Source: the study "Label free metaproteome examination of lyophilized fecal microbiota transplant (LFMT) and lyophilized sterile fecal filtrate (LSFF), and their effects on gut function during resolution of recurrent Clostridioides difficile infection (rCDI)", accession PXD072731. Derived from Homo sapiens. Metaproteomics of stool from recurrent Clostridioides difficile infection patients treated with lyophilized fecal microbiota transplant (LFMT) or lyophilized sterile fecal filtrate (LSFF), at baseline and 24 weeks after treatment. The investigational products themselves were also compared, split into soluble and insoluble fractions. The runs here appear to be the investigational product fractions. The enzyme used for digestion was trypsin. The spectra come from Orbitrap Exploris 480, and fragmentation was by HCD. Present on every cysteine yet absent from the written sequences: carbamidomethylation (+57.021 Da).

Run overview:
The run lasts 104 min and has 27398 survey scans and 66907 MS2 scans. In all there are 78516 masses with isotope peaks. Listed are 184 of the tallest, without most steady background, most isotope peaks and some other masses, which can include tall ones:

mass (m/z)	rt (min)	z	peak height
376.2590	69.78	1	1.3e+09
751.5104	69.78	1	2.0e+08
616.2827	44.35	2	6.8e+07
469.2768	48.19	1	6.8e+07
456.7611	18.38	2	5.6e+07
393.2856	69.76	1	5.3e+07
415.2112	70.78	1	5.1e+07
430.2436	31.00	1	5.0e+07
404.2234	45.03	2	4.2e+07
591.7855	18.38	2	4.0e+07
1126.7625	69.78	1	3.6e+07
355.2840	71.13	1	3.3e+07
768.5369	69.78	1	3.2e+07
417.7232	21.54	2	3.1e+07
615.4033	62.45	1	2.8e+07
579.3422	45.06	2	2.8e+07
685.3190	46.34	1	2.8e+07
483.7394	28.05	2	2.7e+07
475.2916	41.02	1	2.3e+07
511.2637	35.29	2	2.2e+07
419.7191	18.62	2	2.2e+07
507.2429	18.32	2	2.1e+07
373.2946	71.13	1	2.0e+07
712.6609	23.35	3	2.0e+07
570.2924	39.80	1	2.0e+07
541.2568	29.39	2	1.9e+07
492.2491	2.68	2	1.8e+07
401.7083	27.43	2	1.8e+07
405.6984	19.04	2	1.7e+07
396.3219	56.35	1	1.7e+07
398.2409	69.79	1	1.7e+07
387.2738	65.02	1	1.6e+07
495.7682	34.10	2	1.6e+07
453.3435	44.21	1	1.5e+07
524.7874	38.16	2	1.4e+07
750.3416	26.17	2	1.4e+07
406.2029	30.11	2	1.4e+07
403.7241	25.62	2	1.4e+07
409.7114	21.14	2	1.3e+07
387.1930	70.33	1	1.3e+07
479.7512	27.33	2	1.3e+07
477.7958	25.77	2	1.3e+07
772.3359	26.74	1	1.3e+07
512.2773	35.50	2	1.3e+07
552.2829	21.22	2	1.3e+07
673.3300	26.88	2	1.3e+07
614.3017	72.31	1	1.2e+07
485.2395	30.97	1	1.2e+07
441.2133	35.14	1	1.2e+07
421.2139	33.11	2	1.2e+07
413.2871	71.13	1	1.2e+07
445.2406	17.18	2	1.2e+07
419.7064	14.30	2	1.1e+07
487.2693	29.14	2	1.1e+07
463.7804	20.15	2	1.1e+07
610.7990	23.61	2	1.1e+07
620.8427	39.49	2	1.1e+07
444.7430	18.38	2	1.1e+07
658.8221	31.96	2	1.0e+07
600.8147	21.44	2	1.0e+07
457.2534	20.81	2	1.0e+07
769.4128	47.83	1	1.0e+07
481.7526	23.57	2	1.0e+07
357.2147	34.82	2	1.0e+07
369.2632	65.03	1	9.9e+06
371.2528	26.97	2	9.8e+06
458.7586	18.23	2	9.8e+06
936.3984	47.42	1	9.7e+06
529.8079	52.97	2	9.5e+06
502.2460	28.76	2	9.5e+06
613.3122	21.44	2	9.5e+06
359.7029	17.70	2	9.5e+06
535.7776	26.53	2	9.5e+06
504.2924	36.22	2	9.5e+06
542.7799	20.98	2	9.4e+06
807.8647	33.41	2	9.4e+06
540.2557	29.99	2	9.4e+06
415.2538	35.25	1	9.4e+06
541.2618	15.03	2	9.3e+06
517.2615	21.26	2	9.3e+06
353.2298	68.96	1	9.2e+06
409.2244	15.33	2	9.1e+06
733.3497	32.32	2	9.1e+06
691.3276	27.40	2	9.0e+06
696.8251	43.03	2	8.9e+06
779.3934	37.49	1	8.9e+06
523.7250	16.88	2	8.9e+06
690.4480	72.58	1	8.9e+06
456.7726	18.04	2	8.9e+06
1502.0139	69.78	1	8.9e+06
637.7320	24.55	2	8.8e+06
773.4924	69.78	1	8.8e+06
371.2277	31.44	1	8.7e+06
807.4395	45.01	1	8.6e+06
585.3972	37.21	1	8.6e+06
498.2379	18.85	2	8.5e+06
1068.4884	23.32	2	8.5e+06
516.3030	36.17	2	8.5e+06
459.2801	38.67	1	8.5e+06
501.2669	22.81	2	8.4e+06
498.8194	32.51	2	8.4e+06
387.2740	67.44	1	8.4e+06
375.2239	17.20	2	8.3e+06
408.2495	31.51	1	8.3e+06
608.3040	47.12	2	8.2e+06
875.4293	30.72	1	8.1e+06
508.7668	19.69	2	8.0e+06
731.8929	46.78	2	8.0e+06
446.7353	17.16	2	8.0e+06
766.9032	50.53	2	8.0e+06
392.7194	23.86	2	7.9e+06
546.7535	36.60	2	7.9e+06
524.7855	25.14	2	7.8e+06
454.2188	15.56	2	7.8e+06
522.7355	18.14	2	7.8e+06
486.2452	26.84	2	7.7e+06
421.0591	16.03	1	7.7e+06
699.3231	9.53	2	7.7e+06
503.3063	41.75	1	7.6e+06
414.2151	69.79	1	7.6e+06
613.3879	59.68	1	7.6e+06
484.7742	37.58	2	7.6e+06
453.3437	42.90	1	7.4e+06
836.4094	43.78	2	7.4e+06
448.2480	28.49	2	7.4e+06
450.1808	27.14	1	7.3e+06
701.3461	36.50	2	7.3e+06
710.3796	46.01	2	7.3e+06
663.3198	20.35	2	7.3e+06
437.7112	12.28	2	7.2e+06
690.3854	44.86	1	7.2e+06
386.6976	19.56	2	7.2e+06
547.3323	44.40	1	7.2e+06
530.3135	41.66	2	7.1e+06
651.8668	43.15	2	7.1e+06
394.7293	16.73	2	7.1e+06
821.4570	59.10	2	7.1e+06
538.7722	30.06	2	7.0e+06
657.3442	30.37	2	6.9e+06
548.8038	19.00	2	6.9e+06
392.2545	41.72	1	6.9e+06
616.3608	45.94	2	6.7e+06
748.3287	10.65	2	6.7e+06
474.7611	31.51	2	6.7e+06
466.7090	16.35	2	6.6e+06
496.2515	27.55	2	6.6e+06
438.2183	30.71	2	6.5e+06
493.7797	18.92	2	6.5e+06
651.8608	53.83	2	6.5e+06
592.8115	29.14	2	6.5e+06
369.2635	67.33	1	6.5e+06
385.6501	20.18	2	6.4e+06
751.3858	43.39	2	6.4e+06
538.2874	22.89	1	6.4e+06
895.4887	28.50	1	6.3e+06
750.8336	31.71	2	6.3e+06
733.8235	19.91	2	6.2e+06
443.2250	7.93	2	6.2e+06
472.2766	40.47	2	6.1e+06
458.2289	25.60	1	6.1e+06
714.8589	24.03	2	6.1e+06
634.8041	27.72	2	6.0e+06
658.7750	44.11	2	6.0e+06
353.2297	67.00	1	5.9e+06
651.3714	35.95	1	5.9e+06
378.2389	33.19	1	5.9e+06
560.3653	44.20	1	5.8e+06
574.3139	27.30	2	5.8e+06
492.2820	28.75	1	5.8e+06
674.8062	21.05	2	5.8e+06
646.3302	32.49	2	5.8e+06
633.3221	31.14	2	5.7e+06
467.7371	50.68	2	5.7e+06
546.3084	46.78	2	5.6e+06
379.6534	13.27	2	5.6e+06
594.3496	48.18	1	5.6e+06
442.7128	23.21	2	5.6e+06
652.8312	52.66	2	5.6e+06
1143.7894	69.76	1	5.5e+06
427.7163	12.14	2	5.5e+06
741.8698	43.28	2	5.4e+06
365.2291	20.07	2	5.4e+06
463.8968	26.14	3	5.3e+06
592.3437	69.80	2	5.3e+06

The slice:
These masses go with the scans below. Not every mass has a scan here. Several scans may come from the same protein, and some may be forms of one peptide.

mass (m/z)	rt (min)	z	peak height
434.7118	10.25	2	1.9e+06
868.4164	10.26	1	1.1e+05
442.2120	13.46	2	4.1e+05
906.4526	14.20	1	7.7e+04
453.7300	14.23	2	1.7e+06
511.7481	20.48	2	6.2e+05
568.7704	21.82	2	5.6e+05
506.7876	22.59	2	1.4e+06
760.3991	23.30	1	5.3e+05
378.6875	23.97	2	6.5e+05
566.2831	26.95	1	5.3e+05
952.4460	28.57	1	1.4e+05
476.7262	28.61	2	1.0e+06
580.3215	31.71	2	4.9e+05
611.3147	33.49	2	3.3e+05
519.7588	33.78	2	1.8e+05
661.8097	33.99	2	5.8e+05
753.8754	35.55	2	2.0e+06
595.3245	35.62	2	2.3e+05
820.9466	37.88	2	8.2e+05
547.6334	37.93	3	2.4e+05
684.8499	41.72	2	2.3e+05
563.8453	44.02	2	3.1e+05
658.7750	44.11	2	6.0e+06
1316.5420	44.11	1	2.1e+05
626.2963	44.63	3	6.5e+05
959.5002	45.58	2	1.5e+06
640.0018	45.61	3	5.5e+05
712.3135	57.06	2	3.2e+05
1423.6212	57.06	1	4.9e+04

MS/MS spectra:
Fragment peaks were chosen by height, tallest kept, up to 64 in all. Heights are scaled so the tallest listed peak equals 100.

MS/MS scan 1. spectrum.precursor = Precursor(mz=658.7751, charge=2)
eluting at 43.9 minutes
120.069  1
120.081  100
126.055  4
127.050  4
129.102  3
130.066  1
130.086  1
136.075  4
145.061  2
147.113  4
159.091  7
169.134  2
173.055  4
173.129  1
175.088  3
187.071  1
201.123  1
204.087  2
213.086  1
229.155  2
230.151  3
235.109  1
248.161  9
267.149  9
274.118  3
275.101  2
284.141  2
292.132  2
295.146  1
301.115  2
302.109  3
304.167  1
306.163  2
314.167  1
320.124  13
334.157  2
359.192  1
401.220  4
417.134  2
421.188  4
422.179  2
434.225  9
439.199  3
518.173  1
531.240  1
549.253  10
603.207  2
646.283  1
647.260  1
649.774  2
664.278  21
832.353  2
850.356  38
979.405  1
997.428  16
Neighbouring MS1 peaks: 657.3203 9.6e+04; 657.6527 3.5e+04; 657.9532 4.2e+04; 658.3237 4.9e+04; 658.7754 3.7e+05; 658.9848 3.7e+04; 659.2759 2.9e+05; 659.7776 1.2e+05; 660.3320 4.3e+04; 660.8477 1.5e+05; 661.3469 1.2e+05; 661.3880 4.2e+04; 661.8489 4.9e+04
Assignments: y1 = 147.113; y2 = 248.161; y4 = 434.225; y5 = 549.253; y6 = 664.278; y7 = 850.356; y8 = 997.428; b2 = 173.055; b3 = 320.124; y1-H2O = 129.102; y1-NH3 = 130.086; y2-H2O = 230.151; y3-H2O = 359.192; y5-H2O = 531.240; y7-H2O = 832.353; a2 = 145.061; a3 = 292.132; parent-H2O^2 = 649.774; int GE = 187.071; int FF-CO = 267.149; int FF = 295.146; int FW-CO = 306.163; int FW = 334.157; imm F = 120.081; imm W = 159.091
Match: GDFFWDDGETK, firm

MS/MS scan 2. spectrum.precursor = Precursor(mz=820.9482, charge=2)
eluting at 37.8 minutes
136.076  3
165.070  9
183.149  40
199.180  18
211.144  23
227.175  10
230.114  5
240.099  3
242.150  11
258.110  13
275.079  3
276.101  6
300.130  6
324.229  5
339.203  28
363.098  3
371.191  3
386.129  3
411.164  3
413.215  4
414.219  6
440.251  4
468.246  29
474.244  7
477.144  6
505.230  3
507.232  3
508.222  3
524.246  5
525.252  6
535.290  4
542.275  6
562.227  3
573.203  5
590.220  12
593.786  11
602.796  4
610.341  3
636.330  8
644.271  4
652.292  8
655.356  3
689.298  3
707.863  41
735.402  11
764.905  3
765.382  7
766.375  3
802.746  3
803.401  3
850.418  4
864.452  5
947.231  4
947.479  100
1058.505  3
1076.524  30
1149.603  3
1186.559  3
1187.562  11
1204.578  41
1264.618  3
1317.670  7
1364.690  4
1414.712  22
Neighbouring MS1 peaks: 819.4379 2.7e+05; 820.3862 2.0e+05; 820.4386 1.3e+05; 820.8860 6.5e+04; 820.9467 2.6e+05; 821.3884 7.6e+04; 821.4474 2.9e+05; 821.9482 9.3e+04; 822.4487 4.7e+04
Assignments: y5 = 535.290; y6 = 636.330; y7 = 735.402; y8 = 850.418; y9 = 947.479; y9^2 = 474.244; y10 = 1076.524; y11 = 1204.578; y11^2 = 602.796; y12 = 1317.670; y13 = 1414.712; y13^2 = 707.863; b2 = 227.175; b3 = 324.229; y10-H2O = 1058.505; y11-H2O = 1186.559; y11-NH3 = 1187.562; y11-H2O^2 = 593.786; a2 = 199.180; int IP-CO = 183.149; int IP = 211.144; int QE-CO = 230.114; int QE-H2O = 240.099; int IQ = 242.150; int QE = 258.110; int PIQ = 339.203; int IQE = 371.191; int PIQE = 468.246
Match: IIPIQEPDVTTTASR, firm

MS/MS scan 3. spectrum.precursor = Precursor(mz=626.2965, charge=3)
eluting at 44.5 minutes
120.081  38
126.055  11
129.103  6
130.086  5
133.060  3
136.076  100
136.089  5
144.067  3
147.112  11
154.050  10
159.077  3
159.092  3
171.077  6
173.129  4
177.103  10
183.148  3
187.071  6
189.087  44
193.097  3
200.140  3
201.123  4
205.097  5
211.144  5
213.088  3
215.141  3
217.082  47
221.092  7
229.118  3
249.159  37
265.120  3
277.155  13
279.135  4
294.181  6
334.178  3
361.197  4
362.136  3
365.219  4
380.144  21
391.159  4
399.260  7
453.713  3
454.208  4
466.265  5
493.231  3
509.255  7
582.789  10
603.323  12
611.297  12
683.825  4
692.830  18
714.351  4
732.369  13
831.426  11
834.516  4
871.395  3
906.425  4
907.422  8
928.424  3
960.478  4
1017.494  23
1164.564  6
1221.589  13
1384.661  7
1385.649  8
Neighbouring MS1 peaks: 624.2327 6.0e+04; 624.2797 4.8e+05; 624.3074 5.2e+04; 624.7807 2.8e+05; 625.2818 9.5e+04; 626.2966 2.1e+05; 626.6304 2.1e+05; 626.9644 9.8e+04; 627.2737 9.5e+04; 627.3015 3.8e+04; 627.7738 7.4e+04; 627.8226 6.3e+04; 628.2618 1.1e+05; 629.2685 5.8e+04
Assignments: y1 = 147.112; y2 = 294.181; y3 = 365.219; y4 = 466.265; y5 = 603.323; y6 = 732.369; y7 = 831.426; y8 = 960.478; y9 = 1017.494; y9^2 = 509.255; y10 = 1164.564; y10^2 = 582.789; y11 = 1221.589; y11^2 = 611.297; y12 = 1384.661; y12^2 = 692.830; b2 = 217.082; b3 = 380.144; b4 = 493.231; y1-H2O = 129.103; y1-NH3 = 130.086; y2-NH3 = 277.155; y6-H2O = 714.351; y12-H2O^2 = 683.825; b3-H2O = 362.136; a2 = 189.087; int GE-CO = 159.077; int GF-CO = 177.103; int GE = 187.071; int YG-CO = 193.097; int EV-CO = 201.123; int GF = 205.097; int YG = 221.092; int EV = 229.118; int IYG = 334.178; int GFGE = 391.159; imm F = 120.081; imm Y = 136.076
Match: SEYIYGFGEVEHTAFK, firm

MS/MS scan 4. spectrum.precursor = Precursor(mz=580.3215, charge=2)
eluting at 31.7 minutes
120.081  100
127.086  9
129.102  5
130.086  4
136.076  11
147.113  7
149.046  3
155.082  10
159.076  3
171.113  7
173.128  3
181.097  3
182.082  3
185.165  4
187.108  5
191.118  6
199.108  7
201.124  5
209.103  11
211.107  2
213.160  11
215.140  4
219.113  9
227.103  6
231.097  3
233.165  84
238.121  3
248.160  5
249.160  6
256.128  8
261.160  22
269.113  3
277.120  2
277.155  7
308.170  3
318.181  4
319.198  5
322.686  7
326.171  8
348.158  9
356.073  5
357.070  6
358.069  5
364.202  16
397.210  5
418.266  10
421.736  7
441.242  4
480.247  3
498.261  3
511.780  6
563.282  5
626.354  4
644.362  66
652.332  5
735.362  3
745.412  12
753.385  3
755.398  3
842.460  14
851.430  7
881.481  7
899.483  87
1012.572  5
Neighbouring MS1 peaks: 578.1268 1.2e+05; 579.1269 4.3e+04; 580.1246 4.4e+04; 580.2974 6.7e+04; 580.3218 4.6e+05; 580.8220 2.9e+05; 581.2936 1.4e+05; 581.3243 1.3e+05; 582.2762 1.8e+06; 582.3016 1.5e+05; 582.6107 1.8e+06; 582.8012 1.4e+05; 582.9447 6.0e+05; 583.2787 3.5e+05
Assignments: y1 = 147.113; y2 = 248.160; y3 = 319.198; y4 = 418.266; y6 = 644.362; y6^2 = 322.686; y7 = 745.412; y8 = 842.460; y8^2 = 421.736; y9 = 899.483; y10 = 1012.572; b2 = 261.160; b3 = 318.181; y1-H2O = 129.102; y1-NH3 = 130.086; y6-H2O = 626.354; y7-H2O^2 = 364.202; y9-H2O = 881.481; y9-H2O^2 = 441.242; a2 = 233.165; int GP-CO = 127.086; int GP = 155.082; int LG = 171.113; int PT-H2O = 181.097; int PT = 199.108; int PE = 227.103; int GPT-H2O = 238.121; int GPT = 256.128; int PEV = 326.171; int PEVA = 397.210; imm F = 120.081
Match: FLGPTPEVATK, firm

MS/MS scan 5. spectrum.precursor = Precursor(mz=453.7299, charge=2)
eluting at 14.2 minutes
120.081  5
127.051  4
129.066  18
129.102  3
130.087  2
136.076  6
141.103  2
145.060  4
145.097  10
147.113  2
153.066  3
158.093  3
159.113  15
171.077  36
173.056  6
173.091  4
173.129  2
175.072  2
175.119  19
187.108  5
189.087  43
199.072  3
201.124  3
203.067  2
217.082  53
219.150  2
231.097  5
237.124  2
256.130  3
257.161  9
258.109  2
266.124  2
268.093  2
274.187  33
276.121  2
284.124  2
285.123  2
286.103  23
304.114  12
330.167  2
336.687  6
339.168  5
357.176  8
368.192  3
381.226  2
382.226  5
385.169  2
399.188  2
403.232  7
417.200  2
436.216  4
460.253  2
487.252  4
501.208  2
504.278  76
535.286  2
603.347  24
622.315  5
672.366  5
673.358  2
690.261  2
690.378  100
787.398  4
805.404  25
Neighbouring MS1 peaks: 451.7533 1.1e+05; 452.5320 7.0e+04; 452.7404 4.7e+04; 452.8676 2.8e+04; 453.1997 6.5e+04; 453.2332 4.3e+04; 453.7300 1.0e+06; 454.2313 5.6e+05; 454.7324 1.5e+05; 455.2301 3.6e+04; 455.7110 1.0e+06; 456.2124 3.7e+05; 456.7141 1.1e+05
Assignments: y1 = 175.119; y2 = 274.187; y3 = 403.232; y4 = 504.278; y5 = 603.347; y6 = 690.378; y7 = 805.404; b2 = 217.082; b3 = 304.114; y1-NH3 = 158.093; y2-NH3 = 257.161; y4-NH3 = 487.252; y6-H2O = 672.366; y6-NH3 = 673.358; y6-H2O^2 = 336.687; y7-H2O = 787.398; b2-H2O = 199.072; b3-H2O = 286.103; b4-H2O = 385.169; a2 = 189.087; a3 = 276.121; int SV-CO = 159.113; int VT-CO = 173.129; int DS-CO = 175.072; int SV = 187.108; int VT = 201.124; int DS = 203.067; int TE = 231.097; int VTE = 330.167; int SVTE = 417.200
Match: TDSVTEVR, firm

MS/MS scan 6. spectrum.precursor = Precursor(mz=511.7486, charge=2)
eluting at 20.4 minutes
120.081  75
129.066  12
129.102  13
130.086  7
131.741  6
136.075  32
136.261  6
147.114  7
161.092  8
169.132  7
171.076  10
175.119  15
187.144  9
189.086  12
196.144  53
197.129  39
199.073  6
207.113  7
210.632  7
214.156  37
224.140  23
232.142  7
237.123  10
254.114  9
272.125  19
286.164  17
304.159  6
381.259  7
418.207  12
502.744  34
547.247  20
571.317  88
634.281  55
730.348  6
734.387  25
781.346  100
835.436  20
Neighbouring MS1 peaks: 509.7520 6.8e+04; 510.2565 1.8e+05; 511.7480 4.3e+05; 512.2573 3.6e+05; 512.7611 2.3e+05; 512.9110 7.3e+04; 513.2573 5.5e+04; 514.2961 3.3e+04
Assignments: y1 = 175.119; y2 = 304.159; y3 = 418.207; y4 = 547.247; y5 = 634.281; y6 = 781.346; b2-H2O = 224.140; a2 = 214.156; parent-H2O^2 = 502.744; imm F = 120.081
Match: QIFSENER, firm

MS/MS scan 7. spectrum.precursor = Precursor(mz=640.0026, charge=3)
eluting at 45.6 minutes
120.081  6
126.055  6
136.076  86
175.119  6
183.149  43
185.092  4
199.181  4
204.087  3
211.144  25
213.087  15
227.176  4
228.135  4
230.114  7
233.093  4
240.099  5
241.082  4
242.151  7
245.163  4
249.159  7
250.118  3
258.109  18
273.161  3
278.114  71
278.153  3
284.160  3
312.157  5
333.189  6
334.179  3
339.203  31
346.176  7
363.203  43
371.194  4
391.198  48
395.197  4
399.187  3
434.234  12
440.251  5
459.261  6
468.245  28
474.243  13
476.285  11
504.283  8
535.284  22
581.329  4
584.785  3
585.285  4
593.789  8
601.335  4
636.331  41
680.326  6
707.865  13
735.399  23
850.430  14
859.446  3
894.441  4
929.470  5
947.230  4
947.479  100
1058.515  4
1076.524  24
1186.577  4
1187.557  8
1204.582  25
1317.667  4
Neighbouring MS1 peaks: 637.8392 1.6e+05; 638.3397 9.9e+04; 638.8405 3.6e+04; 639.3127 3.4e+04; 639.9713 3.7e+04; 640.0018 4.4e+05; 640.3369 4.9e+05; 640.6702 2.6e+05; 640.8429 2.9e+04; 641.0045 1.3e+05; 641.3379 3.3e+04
Relative to scan 2, this peptide measures about 277.10 Da heavier. Recurring here: that scan's y7, y8, y9, y9^2, y10, y11, y12 and y13^2. Moved by the same mass: that scan's b2 to 504.283 (b5 here), b3 to 601.335 (b6 here).
Assignments: y1 = 175.119; y3 = 333.189; y4 = 434.234; y5 = 535.284; y6 = 636.331; y7 = 735.399; y8 = 850.430; y9 = 947.479; y9^2 = 474.243; y10 = 1076.524; y11 = 1204.582; y12 = 1317.667; y13^2 = 707.865; b3 = 278.114; b4 = 391.198; b5 = 504.283; b6 = 601.335; y9-H2O = 929.470; y10-H2O = 1058.515; y11-H2O = 1186.577; y11-NH3 = 1187.557; y11-H2O^2 = 593.789; a3 = 250.118; a4 = 363.203; a5 = 476.285; int IP-CO = 183.149; int PD-CO = 185.092; int II-CO = 199.181; int IP = 211.144; int PD = 213.087; int II = 227.176; int QE-CO = 230.114; int QE-H2O = 240.099; int IQ = 242.151; int QE = 258.109; int PDV = 312.157; int GYI = 334.179; int PIQ = 339.203; int IQE = 371.194; int PIQE = 468.245; int PIQEPD = 680.326; imm Y = 136.076
Match: GGYIIPIQEPDVTTTASR, firm

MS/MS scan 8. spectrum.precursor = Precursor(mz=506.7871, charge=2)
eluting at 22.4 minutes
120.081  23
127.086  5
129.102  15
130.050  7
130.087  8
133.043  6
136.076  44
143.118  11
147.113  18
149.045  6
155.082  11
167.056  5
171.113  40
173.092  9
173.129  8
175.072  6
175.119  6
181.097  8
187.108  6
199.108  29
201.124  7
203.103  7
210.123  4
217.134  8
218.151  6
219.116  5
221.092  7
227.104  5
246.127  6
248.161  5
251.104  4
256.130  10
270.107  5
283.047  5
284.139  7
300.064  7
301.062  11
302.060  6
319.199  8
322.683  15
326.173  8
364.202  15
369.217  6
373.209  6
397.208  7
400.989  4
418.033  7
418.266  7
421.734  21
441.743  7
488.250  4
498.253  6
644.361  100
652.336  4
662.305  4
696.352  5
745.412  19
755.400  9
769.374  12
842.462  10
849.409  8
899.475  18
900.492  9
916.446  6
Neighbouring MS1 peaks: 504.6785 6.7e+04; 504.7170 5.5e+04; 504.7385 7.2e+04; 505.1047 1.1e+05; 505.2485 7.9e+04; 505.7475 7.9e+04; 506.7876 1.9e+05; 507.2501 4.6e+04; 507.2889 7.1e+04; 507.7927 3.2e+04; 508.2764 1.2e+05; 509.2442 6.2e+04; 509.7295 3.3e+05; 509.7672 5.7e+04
Compared with scan 4, this peptide measures about 147.07 Da lighter. Shared peaks include scan 4's y3, y4, y6, y6^2, y7, y8, y8^2 and y9. Shifted by that mass: scan 4's b3 to 171.113 (b2 here).
Assignments: y1 = 147.113; y2 = 248.161; y3 = 319.199; y4 = 418.266; y6 = 644.361; y6^2 = 322.683; y7 = 745.412; y7^2 = 373.209; y8 = 842.462; y8^2 = 421.734; y9 = 899.475; b2 = 171.113; b4 = 369.217; y1-H2O = 129.102; y1-NH3 = 130.087; y7-H2O^2 = 364.202; a2 = 143.118; int GP-CO = 127.086; int GP = 155.082; int AT = 173.092; int PT-H2O = 181.097; int PT = 199.108; int PE = 227.104; int GPT = 256.130; int PEV = 326.173; int PEVA = 397.208; int PEVAT = 498.253
Match: LGPTPEVATK, firm

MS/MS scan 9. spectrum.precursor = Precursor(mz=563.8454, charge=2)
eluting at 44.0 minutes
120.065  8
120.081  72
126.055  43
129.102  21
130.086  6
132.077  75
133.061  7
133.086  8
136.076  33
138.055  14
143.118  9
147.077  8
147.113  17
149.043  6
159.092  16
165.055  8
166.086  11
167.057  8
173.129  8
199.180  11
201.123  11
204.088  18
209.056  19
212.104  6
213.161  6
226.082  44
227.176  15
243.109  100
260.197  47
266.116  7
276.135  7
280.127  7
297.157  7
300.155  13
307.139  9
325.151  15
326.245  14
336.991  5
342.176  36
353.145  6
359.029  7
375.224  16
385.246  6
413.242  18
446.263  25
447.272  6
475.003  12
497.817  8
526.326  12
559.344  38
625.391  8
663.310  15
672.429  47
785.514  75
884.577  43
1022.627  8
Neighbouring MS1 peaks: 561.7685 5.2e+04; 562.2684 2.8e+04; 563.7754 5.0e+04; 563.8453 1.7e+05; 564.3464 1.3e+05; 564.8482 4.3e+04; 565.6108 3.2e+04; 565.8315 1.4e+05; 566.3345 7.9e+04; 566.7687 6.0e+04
Assignments: y1 = 147.113; y2 = 260.197; y3 = 375.224; y4 = 446.263; y5 = 559.344; y6 = 672.429; y7 = 785.514; y8 = 884.577; b2 = 243.109; b3 = 342.176; y1-H2O = 129.102; y1-NH3 = 130.086; y9-H2O^2 = 497.817; b2-NH3 = 226.082; b3-NH3 = 325.151; int LL-CO = 199.180; int VL = 213.161; int LL = 227.176; int IAD = 300.155; int VLL = 326.245; int LIAD = 413.242
Match: NQVLLIADLK, firm

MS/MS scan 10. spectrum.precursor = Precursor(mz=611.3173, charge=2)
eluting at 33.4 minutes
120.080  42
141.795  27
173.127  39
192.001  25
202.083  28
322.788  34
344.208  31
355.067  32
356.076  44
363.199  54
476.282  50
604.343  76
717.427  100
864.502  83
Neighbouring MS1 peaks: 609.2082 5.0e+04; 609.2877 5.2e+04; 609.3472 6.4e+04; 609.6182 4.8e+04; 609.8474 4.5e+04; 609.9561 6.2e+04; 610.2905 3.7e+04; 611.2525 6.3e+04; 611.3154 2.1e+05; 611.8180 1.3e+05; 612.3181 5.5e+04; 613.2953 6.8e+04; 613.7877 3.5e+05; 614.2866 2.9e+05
Assignments: y3 = 363.199; y4 = 476.282; y5 = 604.343; y6 = 717.427; y7 = 864.502; a2 = 202.083; imm F = 120.080
Match: NDQFIQISTR, firm

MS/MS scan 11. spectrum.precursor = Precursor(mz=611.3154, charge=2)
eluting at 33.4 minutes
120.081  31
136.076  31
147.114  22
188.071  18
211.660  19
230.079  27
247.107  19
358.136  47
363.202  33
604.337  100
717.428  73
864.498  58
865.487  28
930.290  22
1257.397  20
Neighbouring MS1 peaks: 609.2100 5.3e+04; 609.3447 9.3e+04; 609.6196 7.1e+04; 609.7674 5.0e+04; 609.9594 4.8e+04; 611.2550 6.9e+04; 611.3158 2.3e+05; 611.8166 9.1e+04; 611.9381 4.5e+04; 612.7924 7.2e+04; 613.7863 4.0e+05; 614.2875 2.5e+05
Same precursor as scan 10 and at about the same time. Shared peaks include that scan's y3, y5, y6 and y7.
Assignments: y3 = 363.202; y5 = 604.337; y6 = 717.428; y7 = 864.498; b2 = 230.079; b3 = 358.136; imm F = 120.081
Match: NDQFIQISTR, firm

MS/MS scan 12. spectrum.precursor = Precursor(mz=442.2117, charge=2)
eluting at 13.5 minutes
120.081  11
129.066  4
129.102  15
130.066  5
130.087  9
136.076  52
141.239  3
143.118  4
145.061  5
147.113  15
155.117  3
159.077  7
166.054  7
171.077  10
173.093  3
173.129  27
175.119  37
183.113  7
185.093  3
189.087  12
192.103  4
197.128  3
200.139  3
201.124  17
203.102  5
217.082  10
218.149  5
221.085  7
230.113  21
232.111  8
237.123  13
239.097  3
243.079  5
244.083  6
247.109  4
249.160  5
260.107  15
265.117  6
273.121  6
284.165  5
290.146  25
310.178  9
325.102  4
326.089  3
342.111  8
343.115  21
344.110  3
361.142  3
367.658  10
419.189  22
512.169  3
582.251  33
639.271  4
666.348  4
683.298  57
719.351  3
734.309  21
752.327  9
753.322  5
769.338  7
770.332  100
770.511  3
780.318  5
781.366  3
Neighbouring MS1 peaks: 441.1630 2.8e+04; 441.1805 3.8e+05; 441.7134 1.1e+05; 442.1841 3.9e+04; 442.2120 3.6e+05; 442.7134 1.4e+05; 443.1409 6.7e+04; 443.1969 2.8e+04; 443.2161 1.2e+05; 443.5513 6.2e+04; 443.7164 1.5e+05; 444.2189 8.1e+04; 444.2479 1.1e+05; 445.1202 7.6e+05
Assignments: y1 = 175.119; y2 = 290.146; y3 = 419.189; y4 = 582.251; y5 = 683.298; y6 = 770.332; b2 = 201.124; y2-NH3 = 273.121; y6-H2O = 752.327; b2-H2O = 183.113; a2 = 173.129; int ST-H2O = 171.077; int ST = 189.087; int TY-CO = 237.123; int TY-H2O = 247.109; int TY = 265.117; imm Y = 136.076
Match: ISTYEDR, firm

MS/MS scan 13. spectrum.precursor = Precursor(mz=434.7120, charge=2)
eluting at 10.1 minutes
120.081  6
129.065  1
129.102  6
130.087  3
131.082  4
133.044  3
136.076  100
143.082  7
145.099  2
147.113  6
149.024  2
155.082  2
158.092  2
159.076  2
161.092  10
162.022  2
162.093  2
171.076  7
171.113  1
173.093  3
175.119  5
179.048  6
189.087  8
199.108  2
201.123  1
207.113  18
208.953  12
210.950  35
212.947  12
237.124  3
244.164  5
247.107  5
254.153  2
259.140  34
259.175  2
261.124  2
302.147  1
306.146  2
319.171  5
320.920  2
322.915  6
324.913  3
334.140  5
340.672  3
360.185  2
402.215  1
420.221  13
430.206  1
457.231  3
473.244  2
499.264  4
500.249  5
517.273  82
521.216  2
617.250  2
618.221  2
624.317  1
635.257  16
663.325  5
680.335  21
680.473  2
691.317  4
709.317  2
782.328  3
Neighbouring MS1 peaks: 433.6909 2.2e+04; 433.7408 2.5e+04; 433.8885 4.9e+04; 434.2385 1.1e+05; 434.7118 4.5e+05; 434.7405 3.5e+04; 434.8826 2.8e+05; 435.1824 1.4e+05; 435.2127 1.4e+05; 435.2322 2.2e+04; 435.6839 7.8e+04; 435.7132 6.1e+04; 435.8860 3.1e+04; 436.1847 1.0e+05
Assignments: y1 = 175.119; y3 = 319.171; y4 = 420.221; y5 = 517.273; y5^2 = 259.140; y6 = 680.335; y6^2 = 340.672; b2 = 189.087; y1-NH3 = 158.092; y3-NH3 = 302.147; y4-H2O = 402.215; y5-H2O = 499.264; y5-NH3 = 500.249; b2-H2O = 171.076; b3-H2O = 334.140; a2 = 161.092; int PT-CO = 171.113; int PT = 199.108; int YP = 261.124; imm Y = 136.076
Match: STYPTSGR, firm

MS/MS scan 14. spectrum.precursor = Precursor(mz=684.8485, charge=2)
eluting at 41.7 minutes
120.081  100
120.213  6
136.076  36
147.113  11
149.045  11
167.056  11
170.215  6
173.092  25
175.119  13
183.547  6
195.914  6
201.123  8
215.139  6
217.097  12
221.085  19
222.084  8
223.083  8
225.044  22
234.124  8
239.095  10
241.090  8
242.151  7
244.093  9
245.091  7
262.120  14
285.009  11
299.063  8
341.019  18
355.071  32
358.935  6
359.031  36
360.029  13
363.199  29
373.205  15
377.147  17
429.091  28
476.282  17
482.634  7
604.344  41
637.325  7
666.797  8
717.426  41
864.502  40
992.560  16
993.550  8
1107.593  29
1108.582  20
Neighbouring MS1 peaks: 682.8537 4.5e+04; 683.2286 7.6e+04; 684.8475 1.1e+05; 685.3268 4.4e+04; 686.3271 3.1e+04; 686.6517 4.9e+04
Relative to scan 10, this peptide measures about 147.06 Da heavier. Shared peaks include scan 10's y3, y4, y5, y6 and y7.
Assignments: y1 = 175.119; y3 = 363.199; y4 = 476.282; y5 = 604.344; y6 = 717.426; y7 = 864.502; y8 = 992.560; y9 = 1107.593; b2 = 262.120; b3 = 377.147; b2-NH3 = 245.091; a2 = 234.124; int IS = 201.123; int IQ = 242.151; int DQ = 244.093; imm F = 120.081
Match: FNDQFIQISTR, firm

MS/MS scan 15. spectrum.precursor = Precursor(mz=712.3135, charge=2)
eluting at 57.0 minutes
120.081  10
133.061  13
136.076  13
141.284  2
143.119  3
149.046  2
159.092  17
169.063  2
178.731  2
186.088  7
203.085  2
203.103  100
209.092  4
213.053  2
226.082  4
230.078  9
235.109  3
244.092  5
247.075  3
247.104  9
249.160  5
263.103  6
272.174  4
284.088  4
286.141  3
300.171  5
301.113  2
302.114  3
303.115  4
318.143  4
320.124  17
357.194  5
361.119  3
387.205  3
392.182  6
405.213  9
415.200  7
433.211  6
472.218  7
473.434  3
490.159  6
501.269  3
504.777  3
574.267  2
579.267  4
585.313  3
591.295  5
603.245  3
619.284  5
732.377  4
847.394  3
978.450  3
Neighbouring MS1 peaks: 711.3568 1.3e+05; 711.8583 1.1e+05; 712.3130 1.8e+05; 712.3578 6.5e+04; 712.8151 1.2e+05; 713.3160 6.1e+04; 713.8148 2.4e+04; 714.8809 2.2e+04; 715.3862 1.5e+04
Assignments: y2 = 203.103; b2 = 263.103; b3 = 320.124; b4 = 433.211; b5 = 619.284; b6 = 732.377; b7 = 847.394; b8 = 978.450; b3-H2O = 302.114; b4-H2O = 415.200; a2 = 235.109; a4 = 405.213; a5 = 591.295; int NE-H2O = 226.082; int NE = 244.092; int DM = 247.075; int LW-CO = 272.174; int DGL = 286.141; int LW = 300.171; int GLW = 357.194; int DMN = 361.119; int DGLW = 472.218; int DMNE = 490.159; imm F = 120.081; imm W = 159.092
Match: FDGLWIDMNEPS, firm

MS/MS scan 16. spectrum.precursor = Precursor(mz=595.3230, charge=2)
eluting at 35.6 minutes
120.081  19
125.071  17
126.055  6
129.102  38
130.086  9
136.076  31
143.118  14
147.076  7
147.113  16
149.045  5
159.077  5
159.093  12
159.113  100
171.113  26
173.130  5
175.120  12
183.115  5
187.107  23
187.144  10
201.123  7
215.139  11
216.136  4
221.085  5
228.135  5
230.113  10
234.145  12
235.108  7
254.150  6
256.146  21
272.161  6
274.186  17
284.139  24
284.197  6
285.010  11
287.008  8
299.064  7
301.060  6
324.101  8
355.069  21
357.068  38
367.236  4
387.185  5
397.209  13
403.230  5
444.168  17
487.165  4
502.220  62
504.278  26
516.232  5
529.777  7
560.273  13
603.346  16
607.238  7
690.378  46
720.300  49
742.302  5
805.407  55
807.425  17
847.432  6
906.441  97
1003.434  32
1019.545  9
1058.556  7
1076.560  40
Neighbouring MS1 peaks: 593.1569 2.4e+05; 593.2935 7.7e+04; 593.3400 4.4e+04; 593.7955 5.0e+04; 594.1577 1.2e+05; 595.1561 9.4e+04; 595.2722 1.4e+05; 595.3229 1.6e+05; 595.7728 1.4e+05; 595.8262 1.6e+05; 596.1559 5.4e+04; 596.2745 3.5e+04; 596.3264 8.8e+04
Against scan 5, this peptide measures about 283.19 Da heavier. Recurring here: that scan's y1, y2, y3, y4, y5, y6 and y7.
Assignments: y1 = 175.120; y2 = 274.186; y3 = 403.230; y4 = 504.278; y5 = 603.346; y6 = 690.378; y7 = 805.407; y9 = 1019.545; y10 = 1076.560; b2 = 171.113; b3 = 284.197; y10-H2O = 1058.556; y10-H2O^2 = 529.777; b4-H2O = 367.236; a2 = 143.118; int GLT-H2O = 254.150; int GLT = 272.161; int GLTD = 387.185
Match: LGLTDSVTEVR, firm

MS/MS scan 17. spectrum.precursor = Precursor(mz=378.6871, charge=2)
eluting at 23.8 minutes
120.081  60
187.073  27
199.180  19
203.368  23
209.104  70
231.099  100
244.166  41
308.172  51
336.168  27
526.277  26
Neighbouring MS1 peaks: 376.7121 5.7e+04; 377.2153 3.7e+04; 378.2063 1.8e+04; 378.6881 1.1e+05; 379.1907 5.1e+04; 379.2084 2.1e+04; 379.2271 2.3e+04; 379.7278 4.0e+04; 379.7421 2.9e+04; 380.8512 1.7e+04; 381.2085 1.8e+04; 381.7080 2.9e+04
Assignments: y2 = 231.099; b2 = 209.104; b3 = 308.172; b5 = 526.277; imm F = 120.081
Match: AHVAFPD, good

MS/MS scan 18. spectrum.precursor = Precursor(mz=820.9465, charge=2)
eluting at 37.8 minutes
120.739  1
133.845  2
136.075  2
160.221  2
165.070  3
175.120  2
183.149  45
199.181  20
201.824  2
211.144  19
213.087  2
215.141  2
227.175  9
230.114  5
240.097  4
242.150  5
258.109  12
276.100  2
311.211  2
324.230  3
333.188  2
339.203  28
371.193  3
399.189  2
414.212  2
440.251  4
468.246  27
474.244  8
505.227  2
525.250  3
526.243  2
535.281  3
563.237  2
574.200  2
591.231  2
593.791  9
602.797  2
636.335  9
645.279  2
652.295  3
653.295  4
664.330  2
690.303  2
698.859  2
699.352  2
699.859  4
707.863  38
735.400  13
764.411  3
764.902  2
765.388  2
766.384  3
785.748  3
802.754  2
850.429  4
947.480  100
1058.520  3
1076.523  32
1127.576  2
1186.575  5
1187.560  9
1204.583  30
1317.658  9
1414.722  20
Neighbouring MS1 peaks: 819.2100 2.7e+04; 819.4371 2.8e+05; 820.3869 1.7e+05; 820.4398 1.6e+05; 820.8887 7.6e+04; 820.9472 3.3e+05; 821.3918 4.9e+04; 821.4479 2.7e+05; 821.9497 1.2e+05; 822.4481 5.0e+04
The same precursor as scan 2 and at about the same time. Recurring here: scan 2's y9, y9^2, y10, y11, y11^2, y12, y13 and y13^2.
Assignments: y1 = 175.120; y3 = 333.188; y5 = 535.281; y6 = 636.335; y7 = 735.400; y8 = 850.429; y9 = 947.480; y9^2 = 474.244; y10 = 1076.523; y11 = 1204.583; y11^2 = 602.797; y12 = 1317.658; y13 = 1414.722; y13^2 = 707.863; y14^2 = 764.411; b2 = 227.175; b3 = 324.230; y10-H2O = 1058.520; y11-H2O = 1186.575; y11-NH3 = 1187.560; y11-H2O^2 = 593.791; y13-H2O^2 = 698.859; y13-NH3^2 = 699.352; a2 = 199.181; int IP-CO = 183.149; int IP = 211.144; int PD = 213.087; int QE-CO = 230.114; int QE-H2O = 240.097; int IQ = 242.150; int QE = 258.109; int PIQ = 339.203; int IQE = 371.193; int PIQE = 468.246
Match: IIPIQEPDVTTTASR, firm

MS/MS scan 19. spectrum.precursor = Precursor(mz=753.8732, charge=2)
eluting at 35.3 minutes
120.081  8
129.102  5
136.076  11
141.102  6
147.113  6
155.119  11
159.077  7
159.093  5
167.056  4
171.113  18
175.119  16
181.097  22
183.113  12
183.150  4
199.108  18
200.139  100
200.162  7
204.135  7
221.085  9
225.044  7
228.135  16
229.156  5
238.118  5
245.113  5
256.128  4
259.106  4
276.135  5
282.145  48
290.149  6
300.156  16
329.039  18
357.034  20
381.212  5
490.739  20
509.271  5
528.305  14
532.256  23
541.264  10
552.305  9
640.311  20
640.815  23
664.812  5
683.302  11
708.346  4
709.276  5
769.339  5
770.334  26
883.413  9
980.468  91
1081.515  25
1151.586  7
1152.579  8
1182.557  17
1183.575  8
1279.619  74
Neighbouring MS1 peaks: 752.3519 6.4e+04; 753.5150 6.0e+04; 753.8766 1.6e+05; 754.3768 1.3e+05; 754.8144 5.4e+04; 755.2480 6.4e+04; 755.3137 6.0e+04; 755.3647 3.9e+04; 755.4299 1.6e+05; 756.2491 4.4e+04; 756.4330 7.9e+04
Against scan 12, the neutral mass is about 623.32 Da heavier. Recurring here: scan 12's y1, y2, y5 and y6.
Assignments: y1 = 175.119; y2 = 290.149; y5 = 683.302; y6 = 770.334; y7 = 883.413; y8 = 980.468; y8^2 = 490.739; y9 = 1081.515; y9^2 = 541.264; y10 = 1182.557; y11 = 1279.619; y11^2 = 640.311; b2 = 228.135; y9-H2O^2 = 532.256; b5-H2O = 509.271; a2 = 200.139; int PT-CO = 171.113; int PT-H2O = 181.097; int PT = 199.108; int PTT-H2O = 282.145; int PTT = 300.156; imm Y = 136.076; y11^2+i = 640.815
Match: NIPTTPISTYEDR, firm

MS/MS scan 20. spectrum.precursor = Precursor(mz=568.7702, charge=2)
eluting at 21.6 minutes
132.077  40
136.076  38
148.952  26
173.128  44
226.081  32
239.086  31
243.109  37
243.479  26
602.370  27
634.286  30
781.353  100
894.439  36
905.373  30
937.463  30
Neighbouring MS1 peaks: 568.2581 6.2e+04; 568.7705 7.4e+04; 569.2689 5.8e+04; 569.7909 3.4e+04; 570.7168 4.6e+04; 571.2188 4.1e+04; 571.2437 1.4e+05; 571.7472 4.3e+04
Assignments: y5 = 634.286; y6 = 781.353; y7 = 894.439; b2 = 243.109; b2-NH3 = 226.081
Match: NQIFSENER, good

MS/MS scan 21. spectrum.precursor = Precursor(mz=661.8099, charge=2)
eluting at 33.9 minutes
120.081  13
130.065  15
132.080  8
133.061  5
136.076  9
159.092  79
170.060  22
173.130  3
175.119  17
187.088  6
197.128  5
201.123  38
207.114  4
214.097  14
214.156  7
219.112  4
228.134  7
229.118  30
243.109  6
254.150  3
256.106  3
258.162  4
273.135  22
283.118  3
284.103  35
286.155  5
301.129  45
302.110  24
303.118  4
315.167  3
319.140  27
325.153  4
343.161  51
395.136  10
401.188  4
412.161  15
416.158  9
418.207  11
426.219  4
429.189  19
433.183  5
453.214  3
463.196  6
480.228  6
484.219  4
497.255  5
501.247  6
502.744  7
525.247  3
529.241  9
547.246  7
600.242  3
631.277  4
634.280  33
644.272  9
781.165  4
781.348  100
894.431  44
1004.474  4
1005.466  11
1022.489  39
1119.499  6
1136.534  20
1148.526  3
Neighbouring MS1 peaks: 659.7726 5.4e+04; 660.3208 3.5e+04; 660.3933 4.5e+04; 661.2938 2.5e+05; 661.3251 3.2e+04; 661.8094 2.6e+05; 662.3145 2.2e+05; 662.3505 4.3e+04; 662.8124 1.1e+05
Against scan 20, the neutral mass is about 186.08 Da heavier. The peaks in common include scan 20's y5, y6 and y7. Shifted by that mass: scan 20's b2 to 429.189 (b3 here).
Assignments: y1 = 175.119; y3 = 418.207; y4 = 547.246; y5 = 634.280; y6 = 781.348; y7 = 894.431; y8 = 1022.489; y9 = 1136.534; b2 = 301.129; b3 = 429.189; y2-H2O = 286.155; y4-H2O = 529.241; y8-H2O = 1004.474; y8-NH3 = 1005.466; y8-H2O^2 = 502.744; y9-NH3 = 1119.499; b2-H2O = 283.118; b2-NH3 = 284.103; b3-NH3 = 412.161; b4-NH3 = 525.247; a2 = 273.135; int NQ = 243.109; imm F = 120.081; imm W = 159.092
Match: WNQIFSENER, firm

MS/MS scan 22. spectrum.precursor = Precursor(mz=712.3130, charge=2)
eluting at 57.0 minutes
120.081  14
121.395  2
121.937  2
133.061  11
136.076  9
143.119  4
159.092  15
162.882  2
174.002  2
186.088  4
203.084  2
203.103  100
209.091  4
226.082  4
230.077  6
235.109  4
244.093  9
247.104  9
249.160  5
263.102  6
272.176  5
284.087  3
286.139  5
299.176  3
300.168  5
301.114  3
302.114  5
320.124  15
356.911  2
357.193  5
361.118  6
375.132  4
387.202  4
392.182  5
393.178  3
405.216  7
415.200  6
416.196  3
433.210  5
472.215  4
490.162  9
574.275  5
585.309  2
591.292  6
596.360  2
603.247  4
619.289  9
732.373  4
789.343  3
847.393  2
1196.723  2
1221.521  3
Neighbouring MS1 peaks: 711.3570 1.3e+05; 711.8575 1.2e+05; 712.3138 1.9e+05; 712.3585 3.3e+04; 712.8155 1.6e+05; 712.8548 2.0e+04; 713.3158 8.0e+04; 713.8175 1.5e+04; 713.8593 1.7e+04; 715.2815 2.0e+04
The same precursor as scan 15 and at about the same time. Shared peaks include scan 15's b2, b3, b4, b5, b6, b7 and y2.
Assignments: y2 = 203.103; b2 = 263.102; b3 = 320.124; b4 = 433.210; b5 = 619.289; b6 = 732.373; b7 = 847.393; b10 = 1221.521; b3-H2O = 302.114; b4-H2O = 415.200; a2 = 235.109; a4 = 405.216; a5 = 591.292; int NE-H2O = 226.082; int NE = 244.093; int LW-CO = 272.176; int DGL = 286.139; int LW = 300.168; int GLW = 357.193; int DMN = 361.118; int MNE = 375.132; int DMNE = 490.162; imm F = 120.081; imm W = 159.092
Match: FDGLWIDMNEPS, firm

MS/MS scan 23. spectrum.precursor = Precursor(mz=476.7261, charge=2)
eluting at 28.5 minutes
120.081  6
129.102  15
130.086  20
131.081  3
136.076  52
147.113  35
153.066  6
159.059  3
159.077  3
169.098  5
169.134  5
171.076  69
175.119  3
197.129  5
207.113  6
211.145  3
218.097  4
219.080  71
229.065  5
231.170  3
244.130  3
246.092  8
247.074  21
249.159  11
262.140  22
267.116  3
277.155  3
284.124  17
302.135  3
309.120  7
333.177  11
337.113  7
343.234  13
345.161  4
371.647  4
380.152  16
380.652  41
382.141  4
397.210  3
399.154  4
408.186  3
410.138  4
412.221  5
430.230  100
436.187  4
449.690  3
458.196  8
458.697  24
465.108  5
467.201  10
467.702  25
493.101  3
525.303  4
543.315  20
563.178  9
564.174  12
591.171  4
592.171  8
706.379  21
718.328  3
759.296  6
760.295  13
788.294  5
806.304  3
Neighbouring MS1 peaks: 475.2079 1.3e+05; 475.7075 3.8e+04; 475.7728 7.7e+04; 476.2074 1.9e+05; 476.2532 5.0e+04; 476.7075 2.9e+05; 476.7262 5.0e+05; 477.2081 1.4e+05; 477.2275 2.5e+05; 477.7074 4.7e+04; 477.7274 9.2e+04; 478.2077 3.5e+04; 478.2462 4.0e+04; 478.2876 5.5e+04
Assignments: y1 = 147.113; y2 = 262.140; y3 = 333.177; y4 = 430.230; y5 = 543.315; y6 = 706.379; b2 = 247.074; b3 = 410.138; y1-H2O = 129.102; y1-NH3 = 130.086; y2-H2O = 244.130; y4-H2O = 412.221; y5-H2O = 525.303; b2-H2O = 229.065; a2 = 219.080; a3 = 382.141; int PA = 169.098; int LP = 211.145; int YL-CO = 249.159; int YL = 277.155; int PAD = 284.124; int LPAD = 397.210; imm Y = 136.076
Match: DMYLPADK, firm

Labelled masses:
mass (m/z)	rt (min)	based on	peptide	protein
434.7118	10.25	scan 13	STYPTSGR	SI
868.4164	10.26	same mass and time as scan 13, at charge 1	STYPTSGR	SI
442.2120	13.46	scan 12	ISTYEDR	SI
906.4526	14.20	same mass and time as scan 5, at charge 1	TDSVTEVR	SI
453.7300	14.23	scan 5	TDSVTEVR	SI
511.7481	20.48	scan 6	QIFSENER	SI
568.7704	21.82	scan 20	NQIFSENER	SI
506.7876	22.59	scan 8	LGPTPEVATK	SI
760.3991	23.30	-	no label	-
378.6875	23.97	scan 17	AHVAFPD	SI
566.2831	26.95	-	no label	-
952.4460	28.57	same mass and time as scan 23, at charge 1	DMYLPADK	SI
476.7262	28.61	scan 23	DMYLPADK	SI
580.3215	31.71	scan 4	FLGPTPEVATK	SI
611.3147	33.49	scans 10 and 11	NDQFIQISTR	SI
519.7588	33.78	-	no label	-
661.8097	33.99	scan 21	WNQIFSENER	SI
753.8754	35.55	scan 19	NIPTTPISTYEDR	SI
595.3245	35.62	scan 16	LGLTDSVTEVR	SI
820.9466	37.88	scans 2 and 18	IIPIQEPDVTTTASR	SI
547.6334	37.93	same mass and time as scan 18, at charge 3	IIPIQEPDVTTTASR	SI
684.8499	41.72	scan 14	FNDQFIQISTR	SI
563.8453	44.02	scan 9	NQVLLIADLK	SI
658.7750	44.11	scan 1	GDFFWDDGETK	SI
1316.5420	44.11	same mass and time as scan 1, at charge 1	GDFFWDDGETK	SI
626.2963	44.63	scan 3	SEYIYGFGEVEHTAFK	SI
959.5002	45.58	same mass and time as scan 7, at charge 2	GGYIIPIQEPDVTTTASR	SI
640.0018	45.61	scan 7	GGYIIPIQEPDVTTTASR	SI
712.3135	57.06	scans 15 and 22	FDGLWIDMNEPS	SI (or a close relative)
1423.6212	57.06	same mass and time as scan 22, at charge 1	FDGLWIDMNEPS	SI (or a close relative)

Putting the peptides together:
- Scans 1, 2, 3, 4, 5, 6, 7, 8, 9, 10, 11, 12, 13, 14, 15, 16, 17, 18, 19, 20, 21, 22 and 23: 20 peptides of Sucrase-isomaltase, intestinal (SI, P14410). These scans cover residues 779-786, 793-810, 828-838, 881-891, 911-920, 931-940, 1049-1061, 1095-1105, 1108-1123, 1197-1207, 1358-1364, 1388-1399 and 1485-1492 of its 1827 residues. 1 of the peptides could also come from a close relative.